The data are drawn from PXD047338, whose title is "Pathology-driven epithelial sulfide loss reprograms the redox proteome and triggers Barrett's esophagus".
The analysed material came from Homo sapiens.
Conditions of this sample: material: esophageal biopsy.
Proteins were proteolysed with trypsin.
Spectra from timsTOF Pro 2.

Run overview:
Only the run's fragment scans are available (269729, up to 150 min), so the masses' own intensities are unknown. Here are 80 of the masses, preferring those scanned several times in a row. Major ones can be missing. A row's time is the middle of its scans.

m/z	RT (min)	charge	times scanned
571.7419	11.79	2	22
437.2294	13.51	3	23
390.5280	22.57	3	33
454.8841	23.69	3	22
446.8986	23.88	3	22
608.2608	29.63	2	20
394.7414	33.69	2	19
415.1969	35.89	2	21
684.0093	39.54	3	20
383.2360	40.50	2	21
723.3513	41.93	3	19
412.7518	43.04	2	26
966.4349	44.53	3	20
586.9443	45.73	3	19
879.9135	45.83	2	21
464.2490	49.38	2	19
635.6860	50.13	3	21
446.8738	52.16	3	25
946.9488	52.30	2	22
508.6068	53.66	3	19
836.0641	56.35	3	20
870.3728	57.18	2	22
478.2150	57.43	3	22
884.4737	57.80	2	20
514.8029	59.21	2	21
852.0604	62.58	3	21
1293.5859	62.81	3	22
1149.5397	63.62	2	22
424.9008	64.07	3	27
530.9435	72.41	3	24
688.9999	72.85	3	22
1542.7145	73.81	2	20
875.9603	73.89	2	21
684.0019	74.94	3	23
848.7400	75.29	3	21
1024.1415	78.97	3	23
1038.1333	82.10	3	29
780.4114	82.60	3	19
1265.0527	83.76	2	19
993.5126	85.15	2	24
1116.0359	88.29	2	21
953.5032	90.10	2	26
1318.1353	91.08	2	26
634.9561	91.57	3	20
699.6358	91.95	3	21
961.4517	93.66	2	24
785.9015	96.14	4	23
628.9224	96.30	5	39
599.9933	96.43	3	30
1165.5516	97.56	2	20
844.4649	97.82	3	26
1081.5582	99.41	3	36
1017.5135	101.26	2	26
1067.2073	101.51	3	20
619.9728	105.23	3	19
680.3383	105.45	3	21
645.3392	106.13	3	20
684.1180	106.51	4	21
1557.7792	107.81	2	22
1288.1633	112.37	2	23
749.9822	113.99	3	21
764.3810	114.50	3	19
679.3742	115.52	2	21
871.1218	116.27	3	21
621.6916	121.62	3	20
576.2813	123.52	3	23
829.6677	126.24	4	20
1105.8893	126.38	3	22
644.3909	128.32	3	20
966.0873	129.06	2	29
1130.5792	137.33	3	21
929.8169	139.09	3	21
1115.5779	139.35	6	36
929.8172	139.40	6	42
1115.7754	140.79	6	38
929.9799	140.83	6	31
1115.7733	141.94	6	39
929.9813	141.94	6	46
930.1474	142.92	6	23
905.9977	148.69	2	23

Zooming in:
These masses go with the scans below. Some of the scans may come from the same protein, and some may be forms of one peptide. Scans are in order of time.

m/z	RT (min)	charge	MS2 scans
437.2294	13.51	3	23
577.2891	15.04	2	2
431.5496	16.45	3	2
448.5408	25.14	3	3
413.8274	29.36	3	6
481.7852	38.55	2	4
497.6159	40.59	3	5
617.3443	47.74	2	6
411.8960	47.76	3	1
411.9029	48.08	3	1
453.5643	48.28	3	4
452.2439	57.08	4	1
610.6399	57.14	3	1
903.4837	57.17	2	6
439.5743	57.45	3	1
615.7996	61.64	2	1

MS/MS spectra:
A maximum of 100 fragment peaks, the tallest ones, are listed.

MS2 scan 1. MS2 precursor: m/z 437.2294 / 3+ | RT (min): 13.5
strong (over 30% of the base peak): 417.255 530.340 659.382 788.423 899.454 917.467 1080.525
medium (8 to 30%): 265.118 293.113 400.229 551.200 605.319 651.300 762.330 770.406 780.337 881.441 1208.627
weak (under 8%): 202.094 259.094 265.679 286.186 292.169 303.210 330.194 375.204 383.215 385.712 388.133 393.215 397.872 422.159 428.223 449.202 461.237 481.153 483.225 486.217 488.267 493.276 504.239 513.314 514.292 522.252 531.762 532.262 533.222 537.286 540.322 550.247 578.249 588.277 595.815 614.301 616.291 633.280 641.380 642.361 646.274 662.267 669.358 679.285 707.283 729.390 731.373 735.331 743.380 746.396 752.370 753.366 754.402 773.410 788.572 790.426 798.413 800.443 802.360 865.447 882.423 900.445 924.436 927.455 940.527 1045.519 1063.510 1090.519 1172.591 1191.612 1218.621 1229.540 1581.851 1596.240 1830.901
Candidate: TKYEEEINKR, confident
Protein: Keratin, type II cytoskeletal 4 (KRT4, P19013) (or a close relative), a common contaminant
Fragment ions: int(EE) 259.094 | int(YE-CO) 265.118 | y(4)++ 265.679 | y(2)-NH3 286.186 | int(YE) 293.113 | y(2) 303.210 | y(5)++ 330.194 | b(3)-H2O 375.204 | y(6)-H2O++ 385.712 | int(EEE) 388.133 | b(3) 393.215 | y(3)-NH3 400.229 | y(3) 417.255 | int(EEIN) 486.217 | b(8)++ 504.239 | y(4)-NH3 513.314 | b(4) 522.252 | y(4) 530.340 | y(8)-H2O++ 531.762 | y(8)-NH3++ 532.262 | int(KYEE) 550.247 | int(YEEE) 551.200 | y(9)-H2O++ 595.815 | b(5)-H2O 633.280 | y(5)-H2O 641.380 | y(5)-NH3 642.361 | b(5) 651.300 | y(5) 659.382 | b(6)-H2O 762.330 | y(6)-H2O 770.406 | b(6) 780.337 | y(6) 788.423 | y(7)-H2O 899.454 | y(7)-NH3 900.445 | y(7) 917.467 | y(8)-NH3 1063.510 | y(8) 1080.525 | y(9)-NH3 1191.612 | y(9) 1208.627

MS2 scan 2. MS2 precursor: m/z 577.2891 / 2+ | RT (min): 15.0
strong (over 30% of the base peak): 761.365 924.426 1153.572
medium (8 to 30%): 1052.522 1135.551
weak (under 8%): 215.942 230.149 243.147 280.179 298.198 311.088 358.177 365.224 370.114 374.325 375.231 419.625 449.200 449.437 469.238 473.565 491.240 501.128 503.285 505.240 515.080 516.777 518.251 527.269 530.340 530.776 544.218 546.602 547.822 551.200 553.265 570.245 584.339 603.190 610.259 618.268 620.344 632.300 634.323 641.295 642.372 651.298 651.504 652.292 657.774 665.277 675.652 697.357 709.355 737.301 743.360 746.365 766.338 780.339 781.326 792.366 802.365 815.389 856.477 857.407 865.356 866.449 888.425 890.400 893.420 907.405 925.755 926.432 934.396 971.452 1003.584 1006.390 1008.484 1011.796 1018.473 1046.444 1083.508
Relative to scan 1, this peptide measures about 156.10 Da lighter. Shared peaks include scan 1's b(5) and b(6). Moved by the same mass: scan 1's y(5) to 503.285 (y(4) here), y(7) to 761.365 (y(6) here), y(8) to 924.426 (y(7) here), y(9) to 1052.522 (y(8) here).
Candidate: TKYEEEINK, confident
Protein: Keratin, type II cytoskeletal 4 (KRT4, P19013) (or a close relative), a common contaminant
Fragment ions: b(2) 230.149 | y(4) 503.285 | y(8)-NH3++ 518.251 | int(YEEE) 551.200 | b(5) 651.298 | y(6)-H2O 743.360 | y(6) 761.365 | b(6) 780.339 | b(7) 893.420 | y(7)-NH3 907.405 | y(7) 924.426 | y(8) 1052.522 | p 1153.572

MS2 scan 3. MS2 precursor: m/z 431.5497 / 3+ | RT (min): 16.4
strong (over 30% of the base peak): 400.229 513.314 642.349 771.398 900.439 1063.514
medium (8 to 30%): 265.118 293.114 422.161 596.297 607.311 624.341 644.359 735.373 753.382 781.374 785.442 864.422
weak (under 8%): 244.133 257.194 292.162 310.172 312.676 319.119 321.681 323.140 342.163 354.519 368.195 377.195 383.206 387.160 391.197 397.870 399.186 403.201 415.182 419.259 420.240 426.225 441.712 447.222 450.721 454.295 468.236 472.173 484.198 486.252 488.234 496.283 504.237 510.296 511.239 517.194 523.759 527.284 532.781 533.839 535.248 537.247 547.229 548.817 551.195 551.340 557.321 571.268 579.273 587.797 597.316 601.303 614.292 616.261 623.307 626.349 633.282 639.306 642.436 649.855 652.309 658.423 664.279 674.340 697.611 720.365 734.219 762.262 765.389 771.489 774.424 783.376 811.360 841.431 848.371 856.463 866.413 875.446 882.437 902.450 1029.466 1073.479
Compared with scan 1, the neutral mass is about 17.04 Da lighter. Moved by the same mass, divided by the ion's charge: that scan's y(4) to 513.314, y(5) to 642.349, y(5)++ to 321.681, y(6) to 771.398, y(7) to 900.439.
Candidate: TKYEEEIN(-nh3)KR, leaning
Protein: Keratin, type II cytoskeletal 4 (KRT4, P19013) (or a close relative), a common contaminant, if the peptide is right
Fragment ions: int(YE-CO) 265.118 | int(KY) 292.162 | int(YE) 293.114 | y(5)-H2O++ 312.676 | y(5)++ 321.681 | y(6)-H2O++ 377.195 | y(3)-NH3 383.206 | y(9)+++ 397.870 | y(3) 400.229 | y(7)-H2O++ 441.712 | b(7)++ 447.222 | y(7)++ 450.721 | y(4)-NH3 496.283 | b(4)-H2O 504.237 | y(4) 513.314 | int(YEEE) 551.195 | y(9)-NH3++ 587.797 | y(9)++ 596.297 | y(5)-H2O 624.341 | b(5)-H2O 633.282 | y(5) 642.349 | y(6)-H2O 753.382 | y(6) 771.398 | y(7)-H2O 882.437 | y(7) 900.439 | y(8) 1063.514

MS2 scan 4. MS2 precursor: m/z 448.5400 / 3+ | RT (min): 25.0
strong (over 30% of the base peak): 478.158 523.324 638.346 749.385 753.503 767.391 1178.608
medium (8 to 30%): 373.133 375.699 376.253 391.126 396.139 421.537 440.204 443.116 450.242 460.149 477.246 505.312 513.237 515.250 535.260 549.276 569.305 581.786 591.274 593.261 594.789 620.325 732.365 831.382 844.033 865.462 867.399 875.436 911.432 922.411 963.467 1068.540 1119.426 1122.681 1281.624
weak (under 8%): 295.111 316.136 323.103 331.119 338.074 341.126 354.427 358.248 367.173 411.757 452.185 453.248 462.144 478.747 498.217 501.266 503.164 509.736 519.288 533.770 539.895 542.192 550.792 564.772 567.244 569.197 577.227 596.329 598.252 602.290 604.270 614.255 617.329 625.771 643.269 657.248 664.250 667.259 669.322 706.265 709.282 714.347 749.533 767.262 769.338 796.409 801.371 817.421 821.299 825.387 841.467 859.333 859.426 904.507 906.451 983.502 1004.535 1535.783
Candidate: M(ox)QDSVEDFKTK, confident
Protein: Keratin, type II cytoskeletal 4 (KRT4, P19013) (or a close relative), a common contaminant
Fragment ions: y(3)-H2O 358.248 | y(3) 376.253 | b(3) 391.126 | b(4)-H2O 460.149 | y(8)++ 477.246 | b(4) 478.158 | y(4)-H2O 505.312 | y(4) 523.324 | b(5) 577.227 | y(5) 638.346 | b(6) 706.265 | y(6)-H2O 749.385 | y(6) 767.391 | b(7) 821.299

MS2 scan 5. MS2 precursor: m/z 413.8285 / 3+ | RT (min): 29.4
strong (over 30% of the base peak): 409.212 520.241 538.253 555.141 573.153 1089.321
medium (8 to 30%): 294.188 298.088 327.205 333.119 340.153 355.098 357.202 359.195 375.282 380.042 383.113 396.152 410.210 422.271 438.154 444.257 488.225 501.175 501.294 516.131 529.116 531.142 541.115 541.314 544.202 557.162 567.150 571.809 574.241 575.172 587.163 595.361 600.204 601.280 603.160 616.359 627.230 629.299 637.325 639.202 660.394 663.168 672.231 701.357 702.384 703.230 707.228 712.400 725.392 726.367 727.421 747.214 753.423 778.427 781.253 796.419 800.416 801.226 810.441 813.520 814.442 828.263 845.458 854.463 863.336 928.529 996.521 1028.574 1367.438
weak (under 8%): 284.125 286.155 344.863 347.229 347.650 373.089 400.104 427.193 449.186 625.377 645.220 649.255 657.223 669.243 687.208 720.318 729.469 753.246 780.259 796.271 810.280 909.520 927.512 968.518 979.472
Candidate: TM(ox)QDSVEDFK, carrying an aluminium ion in place of three protons (+23.958 Da) at an undetermined site, fairly confident
Protein: Keratin, type II cytoskeletal 4 (KRT4, P19013) (or a close relative), a common contaminant
Fragment ions: y(3) 409.212 | b(4) 516.131 | y(4)-H2O 520.241 | y(4) 538.253 | a(5) 575.172 | b(5) 603.160 | y(5) 637.325 | y(7) 863.336

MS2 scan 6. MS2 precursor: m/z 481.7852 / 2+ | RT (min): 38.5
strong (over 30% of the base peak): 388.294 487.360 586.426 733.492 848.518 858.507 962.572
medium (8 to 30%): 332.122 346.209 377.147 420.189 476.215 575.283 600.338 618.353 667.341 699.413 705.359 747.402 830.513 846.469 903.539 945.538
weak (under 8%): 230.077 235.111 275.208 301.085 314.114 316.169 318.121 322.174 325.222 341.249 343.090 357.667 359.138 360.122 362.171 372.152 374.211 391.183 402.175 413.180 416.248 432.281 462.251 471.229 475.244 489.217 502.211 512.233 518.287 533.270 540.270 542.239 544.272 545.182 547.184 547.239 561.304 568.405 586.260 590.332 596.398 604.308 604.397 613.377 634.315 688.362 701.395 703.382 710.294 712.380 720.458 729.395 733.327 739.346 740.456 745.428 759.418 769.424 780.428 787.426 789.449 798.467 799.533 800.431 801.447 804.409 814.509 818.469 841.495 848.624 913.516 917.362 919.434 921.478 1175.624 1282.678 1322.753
Candidate: NDFVVLKK, confident
Protein: Keratin, type II cytoskeletal 4 (KRT4, P19013) (or a close relative), a common contaminant
Fragment ions: b(2) 230.077 | y(2) 275.208 | b(3)-H2O 359.138 | b(3)-NH3 360.122 | int(DFV) 362.171 | b(3) 377.147 | y(3) 388.294 | y(7)-NH3++ 416.248 | b(4) 476.215 | y(4) 487.360 | b(5) 575.283 | y(5) 586.426 | b(6) 688.362 | y(6) 733.492 | y(7)-H2O 830.513 | y(7) 848.518 | p 962.572

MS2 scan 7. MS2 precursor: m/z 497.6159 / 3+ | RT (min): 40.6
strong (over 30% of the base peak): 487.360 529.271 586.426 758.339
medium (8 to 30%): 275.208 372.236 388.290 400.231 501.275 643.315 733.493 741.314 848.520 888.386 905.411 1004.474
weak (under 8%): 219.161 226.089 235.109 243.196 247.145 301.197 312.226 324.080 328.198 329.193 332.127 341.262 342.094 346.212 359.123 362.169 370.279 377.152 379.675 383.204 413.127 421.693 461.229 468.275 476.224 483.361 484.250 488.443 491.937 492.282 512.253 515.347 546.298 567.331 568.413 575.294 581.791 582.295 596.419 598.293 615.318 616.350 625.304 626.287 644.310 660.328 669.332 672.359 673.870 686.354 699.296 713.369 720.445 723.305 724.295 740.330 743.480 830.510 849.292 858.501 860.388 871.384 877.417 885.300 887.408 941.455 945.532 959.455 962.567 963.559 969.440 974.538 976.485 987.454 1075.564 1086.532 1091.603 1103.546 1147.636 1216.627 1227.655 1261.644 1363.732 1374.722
Against scan 6, this peptide measures about 528.27 Da heavier. The peaks in common include scan 6's y(2), y(3), y(4), y(5), y(6) and y(7). Moved by the same mass: scan 6's b(2) to 758.339 (b(7) here), b(3) to 905.411 (b(8) here), b(4) to 1004.474 (b(9) here), b(5) to 1103.546 (b(10) here), b(6) to 1216.627 (b(11) here).
Candidate: RTAAENDFVVLKK, confident
Protein: Keratin, type II cytoskeletal 4 (KRT4, P19013) (or a close relative), a common contaminant
Fragment ions: int(FV) 247.145 | y(2) 275.208 | a(3) 301.197 | int(VVL) 312.226 | b(3) 329.193 | int(FVV) 346.212 | int(DFV) 362.169 | y(3)-H2O 370.279 | a(4) 372.236 | b(7)++ 379.675 | b(4)-NH3 383.204 | y(3) 388.290 | b(4) 400.231 | y(4) 487.360 | p-NH3+++ 491.937 | a(5) 501.275 | b(5)-NH3 512.253 | b(5) 529.271 | y(9)++ 546.298 | y(5) 586.426 | a(6) 615.318 | b(6)-H2O 625.304 | b(6)-NH3 626.287 | b(6) 643.315 | y(6) 733.493 | b(7)-H2O 740.330 | b(7)-NH3 741.314 | b(7) 758.339 | y(7)-H2O 830.510 | y(7) 848.520 | a(8) 877.417 | b(8)-H2O 887.408 | b(8)-NH3 888.386 | b(8) 905.411 | y(8)-NH3 945.532 | y(8) 962.567 | a(9) 976.485 | b(9)-NH3 987.454 | b(9) 1004.474 | b(10)-NH3 1086.532 | y(9) 1091.603 | b(10) 1103.546 | b(11) 1216.627

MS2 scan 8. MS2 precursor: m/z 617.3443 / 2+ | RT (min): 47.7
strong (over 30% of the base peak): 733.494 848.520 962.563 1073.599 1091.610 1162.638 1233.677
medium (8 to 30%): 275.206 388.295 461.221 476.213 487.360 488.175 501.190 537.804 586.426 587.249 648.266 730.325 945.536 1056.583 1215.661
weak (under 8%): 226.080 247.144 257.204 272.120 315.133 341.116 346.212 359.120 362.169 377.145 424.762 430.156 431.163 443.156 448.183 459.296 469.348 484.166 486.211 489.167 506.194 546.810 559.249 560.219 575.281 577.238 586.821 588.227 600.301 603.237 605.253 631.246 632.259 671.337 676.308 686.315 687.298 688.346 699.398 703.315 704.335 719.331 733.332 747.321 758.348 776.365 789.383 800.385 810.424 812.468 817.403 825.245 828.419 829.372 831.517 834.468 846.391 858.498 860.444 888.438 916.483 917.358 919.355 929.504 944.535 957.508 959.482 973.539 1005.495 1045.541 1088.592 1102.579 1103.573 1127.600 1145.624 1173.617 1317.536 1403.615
Relative to scan 7, the neutral mass is about 257.15 Da lighter. Shared peaks include scan 7's y(2), y(3), y(4), y(5), y(6), y(7), y(8) and y(9). Shifted by that mass: scan 7's b(5) to 272.120 (b(3) here), b(7) to 501.190 (b(5) here), b(8) to 648.266 (b(6) here), b(9) to 747.321 (b(7) here), b(10) to 846.391 (b(8) here).
Candidate: AAENDFVVLKK, confident
Protein: Keratin, type II cytoskeletal 4 (KRT4, P19013) (or a close relative), a common contaminant
Fragment ions: int(FV) 247.144 | b(3) 272.120 | y(2) 275.206 | int(FVV) 346.212 | int(END) 359.120 | int(DFV) 362.169 | int(NDF) 377.145 | y(3) 388.295 | y(7)++ 424.762 | int(AEND) 430.156 | int(FVVL) 459.296 | y(4)-H2O 469.348 | int(NDFV) 476.213 | b(5)-NH3 484.166 | y(4) 487.360 | b(5) 501.190 | y(9)-NH3++ 537.804 | y(5) 586.426 | b(6)-NH3 631.246 | b(6) 648.266 | a(7) 719.331 | y(6) 733.494 | b(7) 747.321 | b(8)-NH3 829.372 | b(8) 846.391 | y(7) 848.520 | y(8)-NH3 945.536 | b(9) 959.482 | y(8) 962.563 | y(9)-H2O 1073.599 | y(9) 1091.610 | y(10)-NH3 1145.624 | y(10) 1162.638 | p 1233.677

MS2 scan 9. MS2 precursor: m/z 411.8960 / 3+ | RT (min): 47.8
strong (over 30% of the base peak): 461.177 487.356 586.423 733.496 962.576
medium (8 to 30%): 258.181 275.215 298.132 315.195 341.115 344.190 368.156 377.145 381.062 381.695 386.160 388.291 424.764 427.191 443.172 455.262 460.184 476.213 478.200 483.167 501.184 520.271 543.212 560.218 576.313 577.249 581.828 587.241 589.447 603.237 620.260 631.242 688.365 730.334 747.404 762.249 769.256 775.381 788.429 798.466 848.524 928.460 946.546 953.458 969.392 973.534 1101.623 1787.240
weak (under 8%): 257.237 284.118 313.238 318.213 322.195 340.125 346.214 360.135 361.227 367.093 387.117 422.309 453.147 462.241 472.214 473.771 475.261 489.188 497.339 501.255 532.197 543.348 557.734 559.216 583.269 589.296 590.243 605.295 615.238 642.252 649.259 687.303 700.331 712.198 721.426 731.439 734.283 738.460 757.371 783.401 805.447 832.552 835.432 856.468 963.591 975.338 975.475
The same neutral mass as scan 8, in a different charge state and at about the same time. The peaks in common include scan 8's b(5), y(3), y(4), y(5), y(6), y(7), y(7)++ and y(8).
Candidate: AAENDFVVLKK, confident
Protein: Keratin, type II cytoskeletal 4 (KRT4, P19013) (or a close relative), a common contaminant
Fragment ions: y(2)-NH3 258.181 | int(FVV) 346.214 | b(4)-H2O 368.156 | int(NDF) 377.145 | b(4) 386.160 | y(3) 388.291 | y(7)++ 424.764 | int(NDFV) 476.213 | y(4) 487.356 | b(5) 501.184 | y(10)++ 581.828 | y(5) 586.423 | b(6)-NH3 631.242 | y(6) 733.496 | y(7) 848.524 | y(8) 962.576

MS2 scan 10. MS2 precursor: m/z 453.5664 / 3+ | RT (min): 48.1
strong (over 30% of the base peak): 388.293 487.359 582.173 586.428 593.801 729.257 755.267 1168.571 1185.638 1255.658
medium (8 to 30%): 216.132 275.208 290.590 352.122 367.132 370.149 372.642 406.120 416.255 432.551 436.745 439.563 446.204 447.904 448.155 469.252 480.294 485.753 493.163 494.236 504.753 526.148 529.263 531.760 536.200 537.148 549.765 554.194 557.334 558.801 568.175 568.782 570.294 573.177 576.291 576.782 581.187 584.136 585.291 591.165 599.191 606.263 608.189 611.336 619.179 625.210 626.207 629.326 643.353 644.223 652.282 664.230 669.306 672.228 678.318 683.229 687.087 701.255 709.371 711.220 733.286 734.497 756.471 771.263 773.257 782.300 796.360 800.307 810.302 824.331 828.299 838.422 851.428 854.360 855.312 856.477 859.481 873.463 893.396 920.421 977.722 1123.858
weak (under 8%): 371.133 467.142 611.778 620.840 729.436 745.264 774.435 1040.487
Against scan 8, this peptide measures about 125.00 Da heavier. Recurring here: scan 8's y(2), y(3), y(4) and y(5). Moved by the same mass: that scan's b(5) to 626.207 (b(6) here), b(6) to 773.257 (b(7) here).
Candidate: TAAENDFVVLKK plus an aluminium ion in place of three protons (+23.958 Da), site not determined, fairly confident
Protein: Keratin, type II cytoskeletal 4 (KRT4, P19013) (or a close relative), a common contaminant
Fragment ions: a(3) 216.132 | y(2) 275.208 | y(3) 388.293 | y(7)++ 436.745 | y(4) 487.359 | y(10)-NH3++ 585.291 | y(5) 586.428 | y(10)++ 593.801 | b(6)-H2O 608.189 | b(6) 626.207 | y(11)++ 629.326 | b(7)-H2O 755.267 | b(7) 773.257 | b(8)-NH3 855.312

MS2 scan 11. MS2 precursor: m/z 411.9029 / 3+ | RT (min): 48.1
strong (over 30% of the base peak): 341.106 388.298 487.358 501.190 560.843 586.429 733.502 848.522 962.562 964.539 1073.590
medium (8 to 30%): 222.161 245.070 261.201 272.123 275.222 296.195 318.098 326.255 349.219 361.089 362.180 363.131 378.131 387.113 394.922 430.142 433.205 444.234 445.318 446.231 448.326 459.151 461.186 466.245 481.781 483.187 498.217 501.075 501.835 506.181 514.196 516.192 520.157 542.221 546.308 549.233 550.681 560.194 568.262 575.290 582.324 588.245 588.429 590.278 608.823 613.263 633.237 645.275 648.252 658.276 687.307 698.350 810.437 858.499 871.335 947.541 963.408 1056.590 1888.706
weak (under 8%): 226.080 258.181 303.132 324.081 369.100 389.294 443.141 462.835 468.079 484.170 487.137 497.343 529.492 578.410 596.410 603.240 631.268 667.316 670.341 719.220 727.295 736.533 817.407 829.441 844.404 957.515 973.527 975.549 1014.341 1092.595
The same neutral mass as scan 8, in a different charge state and at about the same time. The peaks in common include scan 8's b(5), b(6), y(3), y(4), y(5), y(6), y(7) and y(8).
Candidate: AAENDFVVLKK, fairly confident
Protein: Keratin, type II cytoskeletal 4 (KRT4, P19013) (or a close relative), a common contaminant
Fragment ions: y(2)-NH3 258.181 | b(3) 272.123 | y(3) 388.298 | y(8)++ 481.781 | b(5)-H2O 483.187 | b(5)-NH3 484.170 | y(4) 487.358 | b(5) 501.190 | y(9)++ 546.308 | y(5) 586.429 | b(6) 648.252 | y(6) 733.502 | y(7) 848.522 | y(8) 962.562 | y(9)-H2O 1073.590

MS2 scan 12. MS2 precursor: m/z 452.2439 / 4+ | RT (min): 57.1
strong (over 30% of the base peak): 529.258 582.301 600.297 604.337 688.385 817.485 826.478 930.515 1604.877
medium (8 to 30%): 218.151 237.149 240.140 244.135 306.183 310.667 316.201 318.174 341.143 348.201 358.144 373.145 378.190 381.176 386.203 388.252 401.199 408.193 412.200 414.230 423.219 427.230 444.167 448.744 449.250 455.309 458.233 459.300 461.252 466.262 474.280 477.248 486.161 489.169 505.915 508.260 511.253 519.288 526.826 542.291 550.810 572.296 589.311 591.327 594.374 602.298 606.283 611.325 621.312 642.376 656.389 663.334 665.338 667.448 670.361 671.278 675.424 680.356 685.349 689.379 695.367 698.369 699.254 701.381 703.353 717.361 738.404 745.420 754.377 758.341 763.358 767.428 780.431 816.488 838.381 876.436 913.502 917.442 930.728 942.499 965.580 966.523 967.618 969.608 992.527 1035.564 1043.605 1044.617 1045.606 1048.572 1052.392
Candidate: KDVDAAYLNKVELEAK, confident
Protein: Keratin, type II cytoskeletal 4 (KRT4, P19013) (or a close relative), a common contaminant
Fragment ions: y(2) 218.151 | b(4) 458.233 | b(5)-H2O 511.253 | int(YLNK) 519.288 | b(5) 529.258 | y(5)-NH3 572.296 | y(5) 589.311 | b(6) 600.297 | b(12)-NH3++ 665.338 | y(6) 688.385 | b(7) 763.358 | y(7) 816.488 | b(8) 876.436 | y(8)-NH3 913.502 | y(8) 930.515 | y(9) 1043.605 | y(9) iso1 1044.617

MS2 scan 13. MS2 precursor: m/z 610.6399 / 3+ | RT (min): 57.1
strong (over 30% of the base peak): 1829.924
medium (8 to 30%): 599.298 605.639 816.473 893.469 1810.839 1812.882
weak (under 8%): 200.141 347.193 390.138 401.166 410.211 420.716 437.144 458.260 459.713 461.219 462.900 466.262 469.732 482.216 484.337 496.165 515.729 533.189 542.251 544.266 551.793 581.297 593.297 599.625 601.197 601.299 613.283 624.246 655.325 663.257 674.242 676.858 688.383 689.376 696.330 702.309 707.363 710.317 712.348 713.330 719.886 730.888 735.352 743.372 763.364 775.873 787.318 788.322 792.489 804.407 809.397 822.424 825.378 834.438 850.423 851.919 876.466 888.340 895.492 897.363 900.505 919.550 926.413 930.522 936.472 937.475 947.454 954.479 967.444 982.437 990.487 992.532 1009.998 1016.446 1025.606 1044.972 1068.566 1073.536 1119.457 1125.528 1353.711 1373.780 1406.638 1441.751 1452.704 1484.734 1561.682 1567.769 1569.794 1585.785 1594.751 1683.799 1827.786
Candidate: KDVDAAYLNKVELEAK plus an aluminium ion in place of three protons (+23.958 Da), site not determined, tentative
Protein: Keratin, type II cytoskeletal 4 (KRT4, P19013) (or a close relative), a common contaminant, if the peptide is right
Fragment ions: y(2)-H2O 200.141 | y(3) 347.193 | y(7)++ 420.716 | y(5) 613.283 | y(6) 712.348 | y(13)-H2O++ 735.352 | b(7) 763.364 | y(7)-H2O 822.424 | y(8)-H2O 936.472 | y(8)-NH3 937.475 | y(8) 954.479 | b(9) 990.487 | y(14)-NH3 1569.794 | b(14)-H2O 1594.751 | b(15) 1683.799 | p 1829.924

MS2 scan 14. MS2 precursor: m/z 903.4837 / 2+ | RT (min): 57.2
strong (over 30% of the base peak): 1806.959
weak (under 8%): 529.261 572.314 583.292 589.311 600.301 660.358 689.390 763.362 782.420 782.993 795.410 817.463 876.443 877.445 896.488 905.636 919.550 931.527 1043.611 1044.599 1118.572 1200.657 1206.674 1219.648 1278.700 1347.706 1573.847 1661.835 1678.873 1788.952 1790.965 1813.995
Same neutral mass as scan 12, at another charge and at about the same time. Recurring here: scan 12's b(5), b(6), b(7), b(8), y(5) and y(9).
Candidate: KDVDAAYLNKVELEAK, fairly confident
Protein: Keratin, type II cytoskeletal 4 (KRT4, P19013) (or a close relative), a common contaminant
Fragment ions: b(5) 529.261 | y(5) 589.311 | b(6) 600.301 | b(7) 763.362 | b(8) 876.443 | y(9) 1043.611 | b(10) 1118.572 | y(10) 1206.674

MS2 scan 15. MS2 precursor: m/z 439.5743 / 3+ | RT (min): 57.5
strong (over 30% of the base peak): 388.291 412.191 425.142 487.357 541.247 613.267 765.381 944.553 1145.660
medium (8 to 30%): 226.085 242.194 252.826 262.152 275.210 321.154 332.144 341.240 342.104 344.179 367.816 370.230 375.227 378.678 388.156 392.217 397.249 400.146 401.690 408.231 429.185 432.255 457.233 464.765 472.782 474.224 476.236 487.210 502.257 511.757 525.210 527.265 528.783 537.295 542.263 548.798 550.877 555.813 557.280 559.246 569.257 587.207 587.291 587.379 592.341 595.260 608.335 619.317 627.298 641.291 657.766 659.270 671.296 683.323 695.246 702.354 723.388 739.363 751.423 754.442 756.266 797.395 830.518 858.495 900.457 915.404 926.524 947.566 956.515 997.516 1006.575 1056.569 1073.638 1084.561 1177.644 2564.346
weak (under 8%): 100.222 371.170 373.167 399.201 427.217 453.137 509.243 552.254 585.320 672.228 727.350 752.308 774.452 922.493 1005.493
Relative to scan 10, the neutral mass is about 41.98 Da lighter. Recurring here: scan 10's y(2), y(3) and y(4). Moved by the same mass, divided by the ion's charge: scan 10's y(11)++ to 608.335.
Candidate: TAAEND(-h2o)FVVLKK, fairly confident
Protein: Keratin, type II cytoskeletal 4 (KRT4, P19013) (or a close relative), a common contaminant
Fragment ions: y(2) 275.210 | b(4) 373.167 | y(3) 388.291 | y(8)++ 472.782 | b(5) 487.210 | y(4) 487.357 | y(9)-NH3++ 528.783 | y(9)++ 537.295 | y(11)++ 608.335 | y(7) 830.518 | y(8)-H2O 926.524 | y(8) 944.553 | y(9)-NH3 1056.569

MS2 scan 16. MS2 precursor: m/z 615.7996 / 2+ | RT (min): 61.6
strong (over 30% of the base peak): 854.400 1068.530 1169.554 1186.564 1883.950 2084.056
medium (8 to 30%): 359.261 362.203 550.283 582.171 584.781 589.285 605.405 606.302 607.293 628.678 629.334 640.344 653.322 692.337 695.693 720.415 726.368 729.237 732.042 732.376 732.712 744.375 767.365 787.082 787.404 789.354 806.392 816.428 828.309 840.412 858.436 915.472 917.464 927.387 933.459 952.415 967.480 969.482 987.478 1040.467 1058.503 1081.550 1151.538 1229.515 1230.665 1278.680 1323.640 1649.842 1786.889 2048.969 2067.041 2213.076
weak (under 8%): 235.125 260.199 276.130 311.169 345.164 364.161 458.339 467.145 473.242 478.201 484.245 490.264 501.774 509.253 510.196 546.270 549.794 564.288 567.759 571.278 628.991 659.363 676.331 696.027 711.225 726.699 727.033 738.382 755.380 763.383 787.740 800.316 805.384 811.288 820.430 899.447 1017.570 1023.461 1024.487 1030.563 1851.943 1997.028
Candidate: TAAENDFVVLK + an aluminium ion in place of three protons (+23.958 Da) (site open), tentative
Protein: Keratin, type II cytoskeletal 4 (KRT4, P19013) (or a close relative), a common contaminant, if the peptide is right
Fragment ions: y(2) 260.199 | y(3) 359.261 | y(4) 458.339 | y(5) 605.405 | p-NH3++ 607.293 | y(6)-H2O 726.368 | y(6) 744.375 | y(7)-H2O 840.412 | y(7) 858.436 | y(8)-H2O 969.482 | y(8) 987.478 | y(9) 1058.503

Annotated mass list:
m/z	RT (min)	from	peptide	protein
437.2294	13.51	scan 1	TKYEEEINKR	KRT4 (or a close relative), a contaminant
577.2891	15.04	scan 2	TKYEEEINK	KRT4 (or a close relative), a contaminant
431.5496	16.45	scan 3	TKYEEEIN(-nh3)KR (uncertain)	KRT4 (or a close relative), a contaminant, if the peptide is right
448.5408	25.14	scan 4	M(ox)QDSVEDFKTK	KRT4 (or a close relative), a contaminant
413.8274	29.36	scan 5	TM(ox)QDSVEDFK with an aluminium ion in place of three protons (+23.958 Da); the site is not settled	KRT4 (or a close relative), a contaminant
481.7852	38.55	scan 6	NDFVVLKK	KRT4 (or a close relative), a contaminant
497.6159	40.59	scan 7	RTAAENDFVVLKK	KRT4 (or a close relative), a contaminant
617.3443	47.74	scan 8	AAENDFVVLKK	KRT4 (or a close relative), a contaminant
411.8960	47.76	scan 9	AAENDFVVLKK	KRT4 (or a close relative), a contaminant
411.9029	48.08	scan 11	AAENDFVVLKK	KRT4 (or a close relative), a contaminant
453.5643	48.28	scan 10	TAAENDFVVLKK plus an aluminium ion in place of three protons (+23.958 Da), site not determined	KRT4 (or a close relative), a contaminant
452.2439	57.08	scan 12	KDVDAAYLNKVELEAK	KRT4 (or a close relative), a contaminant
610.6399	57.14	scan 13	KDVDAAYLNKVELEAK, carrying an aluminium ion in place of three protons (+23.958 Da) at an undetermined site (only a guess)	KRT4 (or a close relative), a contaminant, if the peptide is right
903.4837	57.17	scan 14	KDVDAAYLNKVELEAK	KRT4 (or a close relative), a contaminant
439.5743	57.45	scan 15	TAAEND(-h2o)FVVLKK	KRT4 (or a close relative), a contaminant
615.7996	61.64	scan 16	TAAENDFVVLK with an aluminium ion in place of three protons (+23.958 Da); the site is not settled (only a guess)	KRT4 (or a close relative), a contaminant, if the peptide is right

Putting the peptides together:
- Scans 1, 2, 4, 5, 6, 7, 8, 9, 10, 11, 12, 14 and 15: 9 peptides of Keratin, type II cytoskeletal 4 (KRT4, P19013), a common contaminant. These scans cover residues 215-261 of its 520 residues. 1 of the peptides could also come from a close relative. Scans 3, 13 and 16 may belong here too.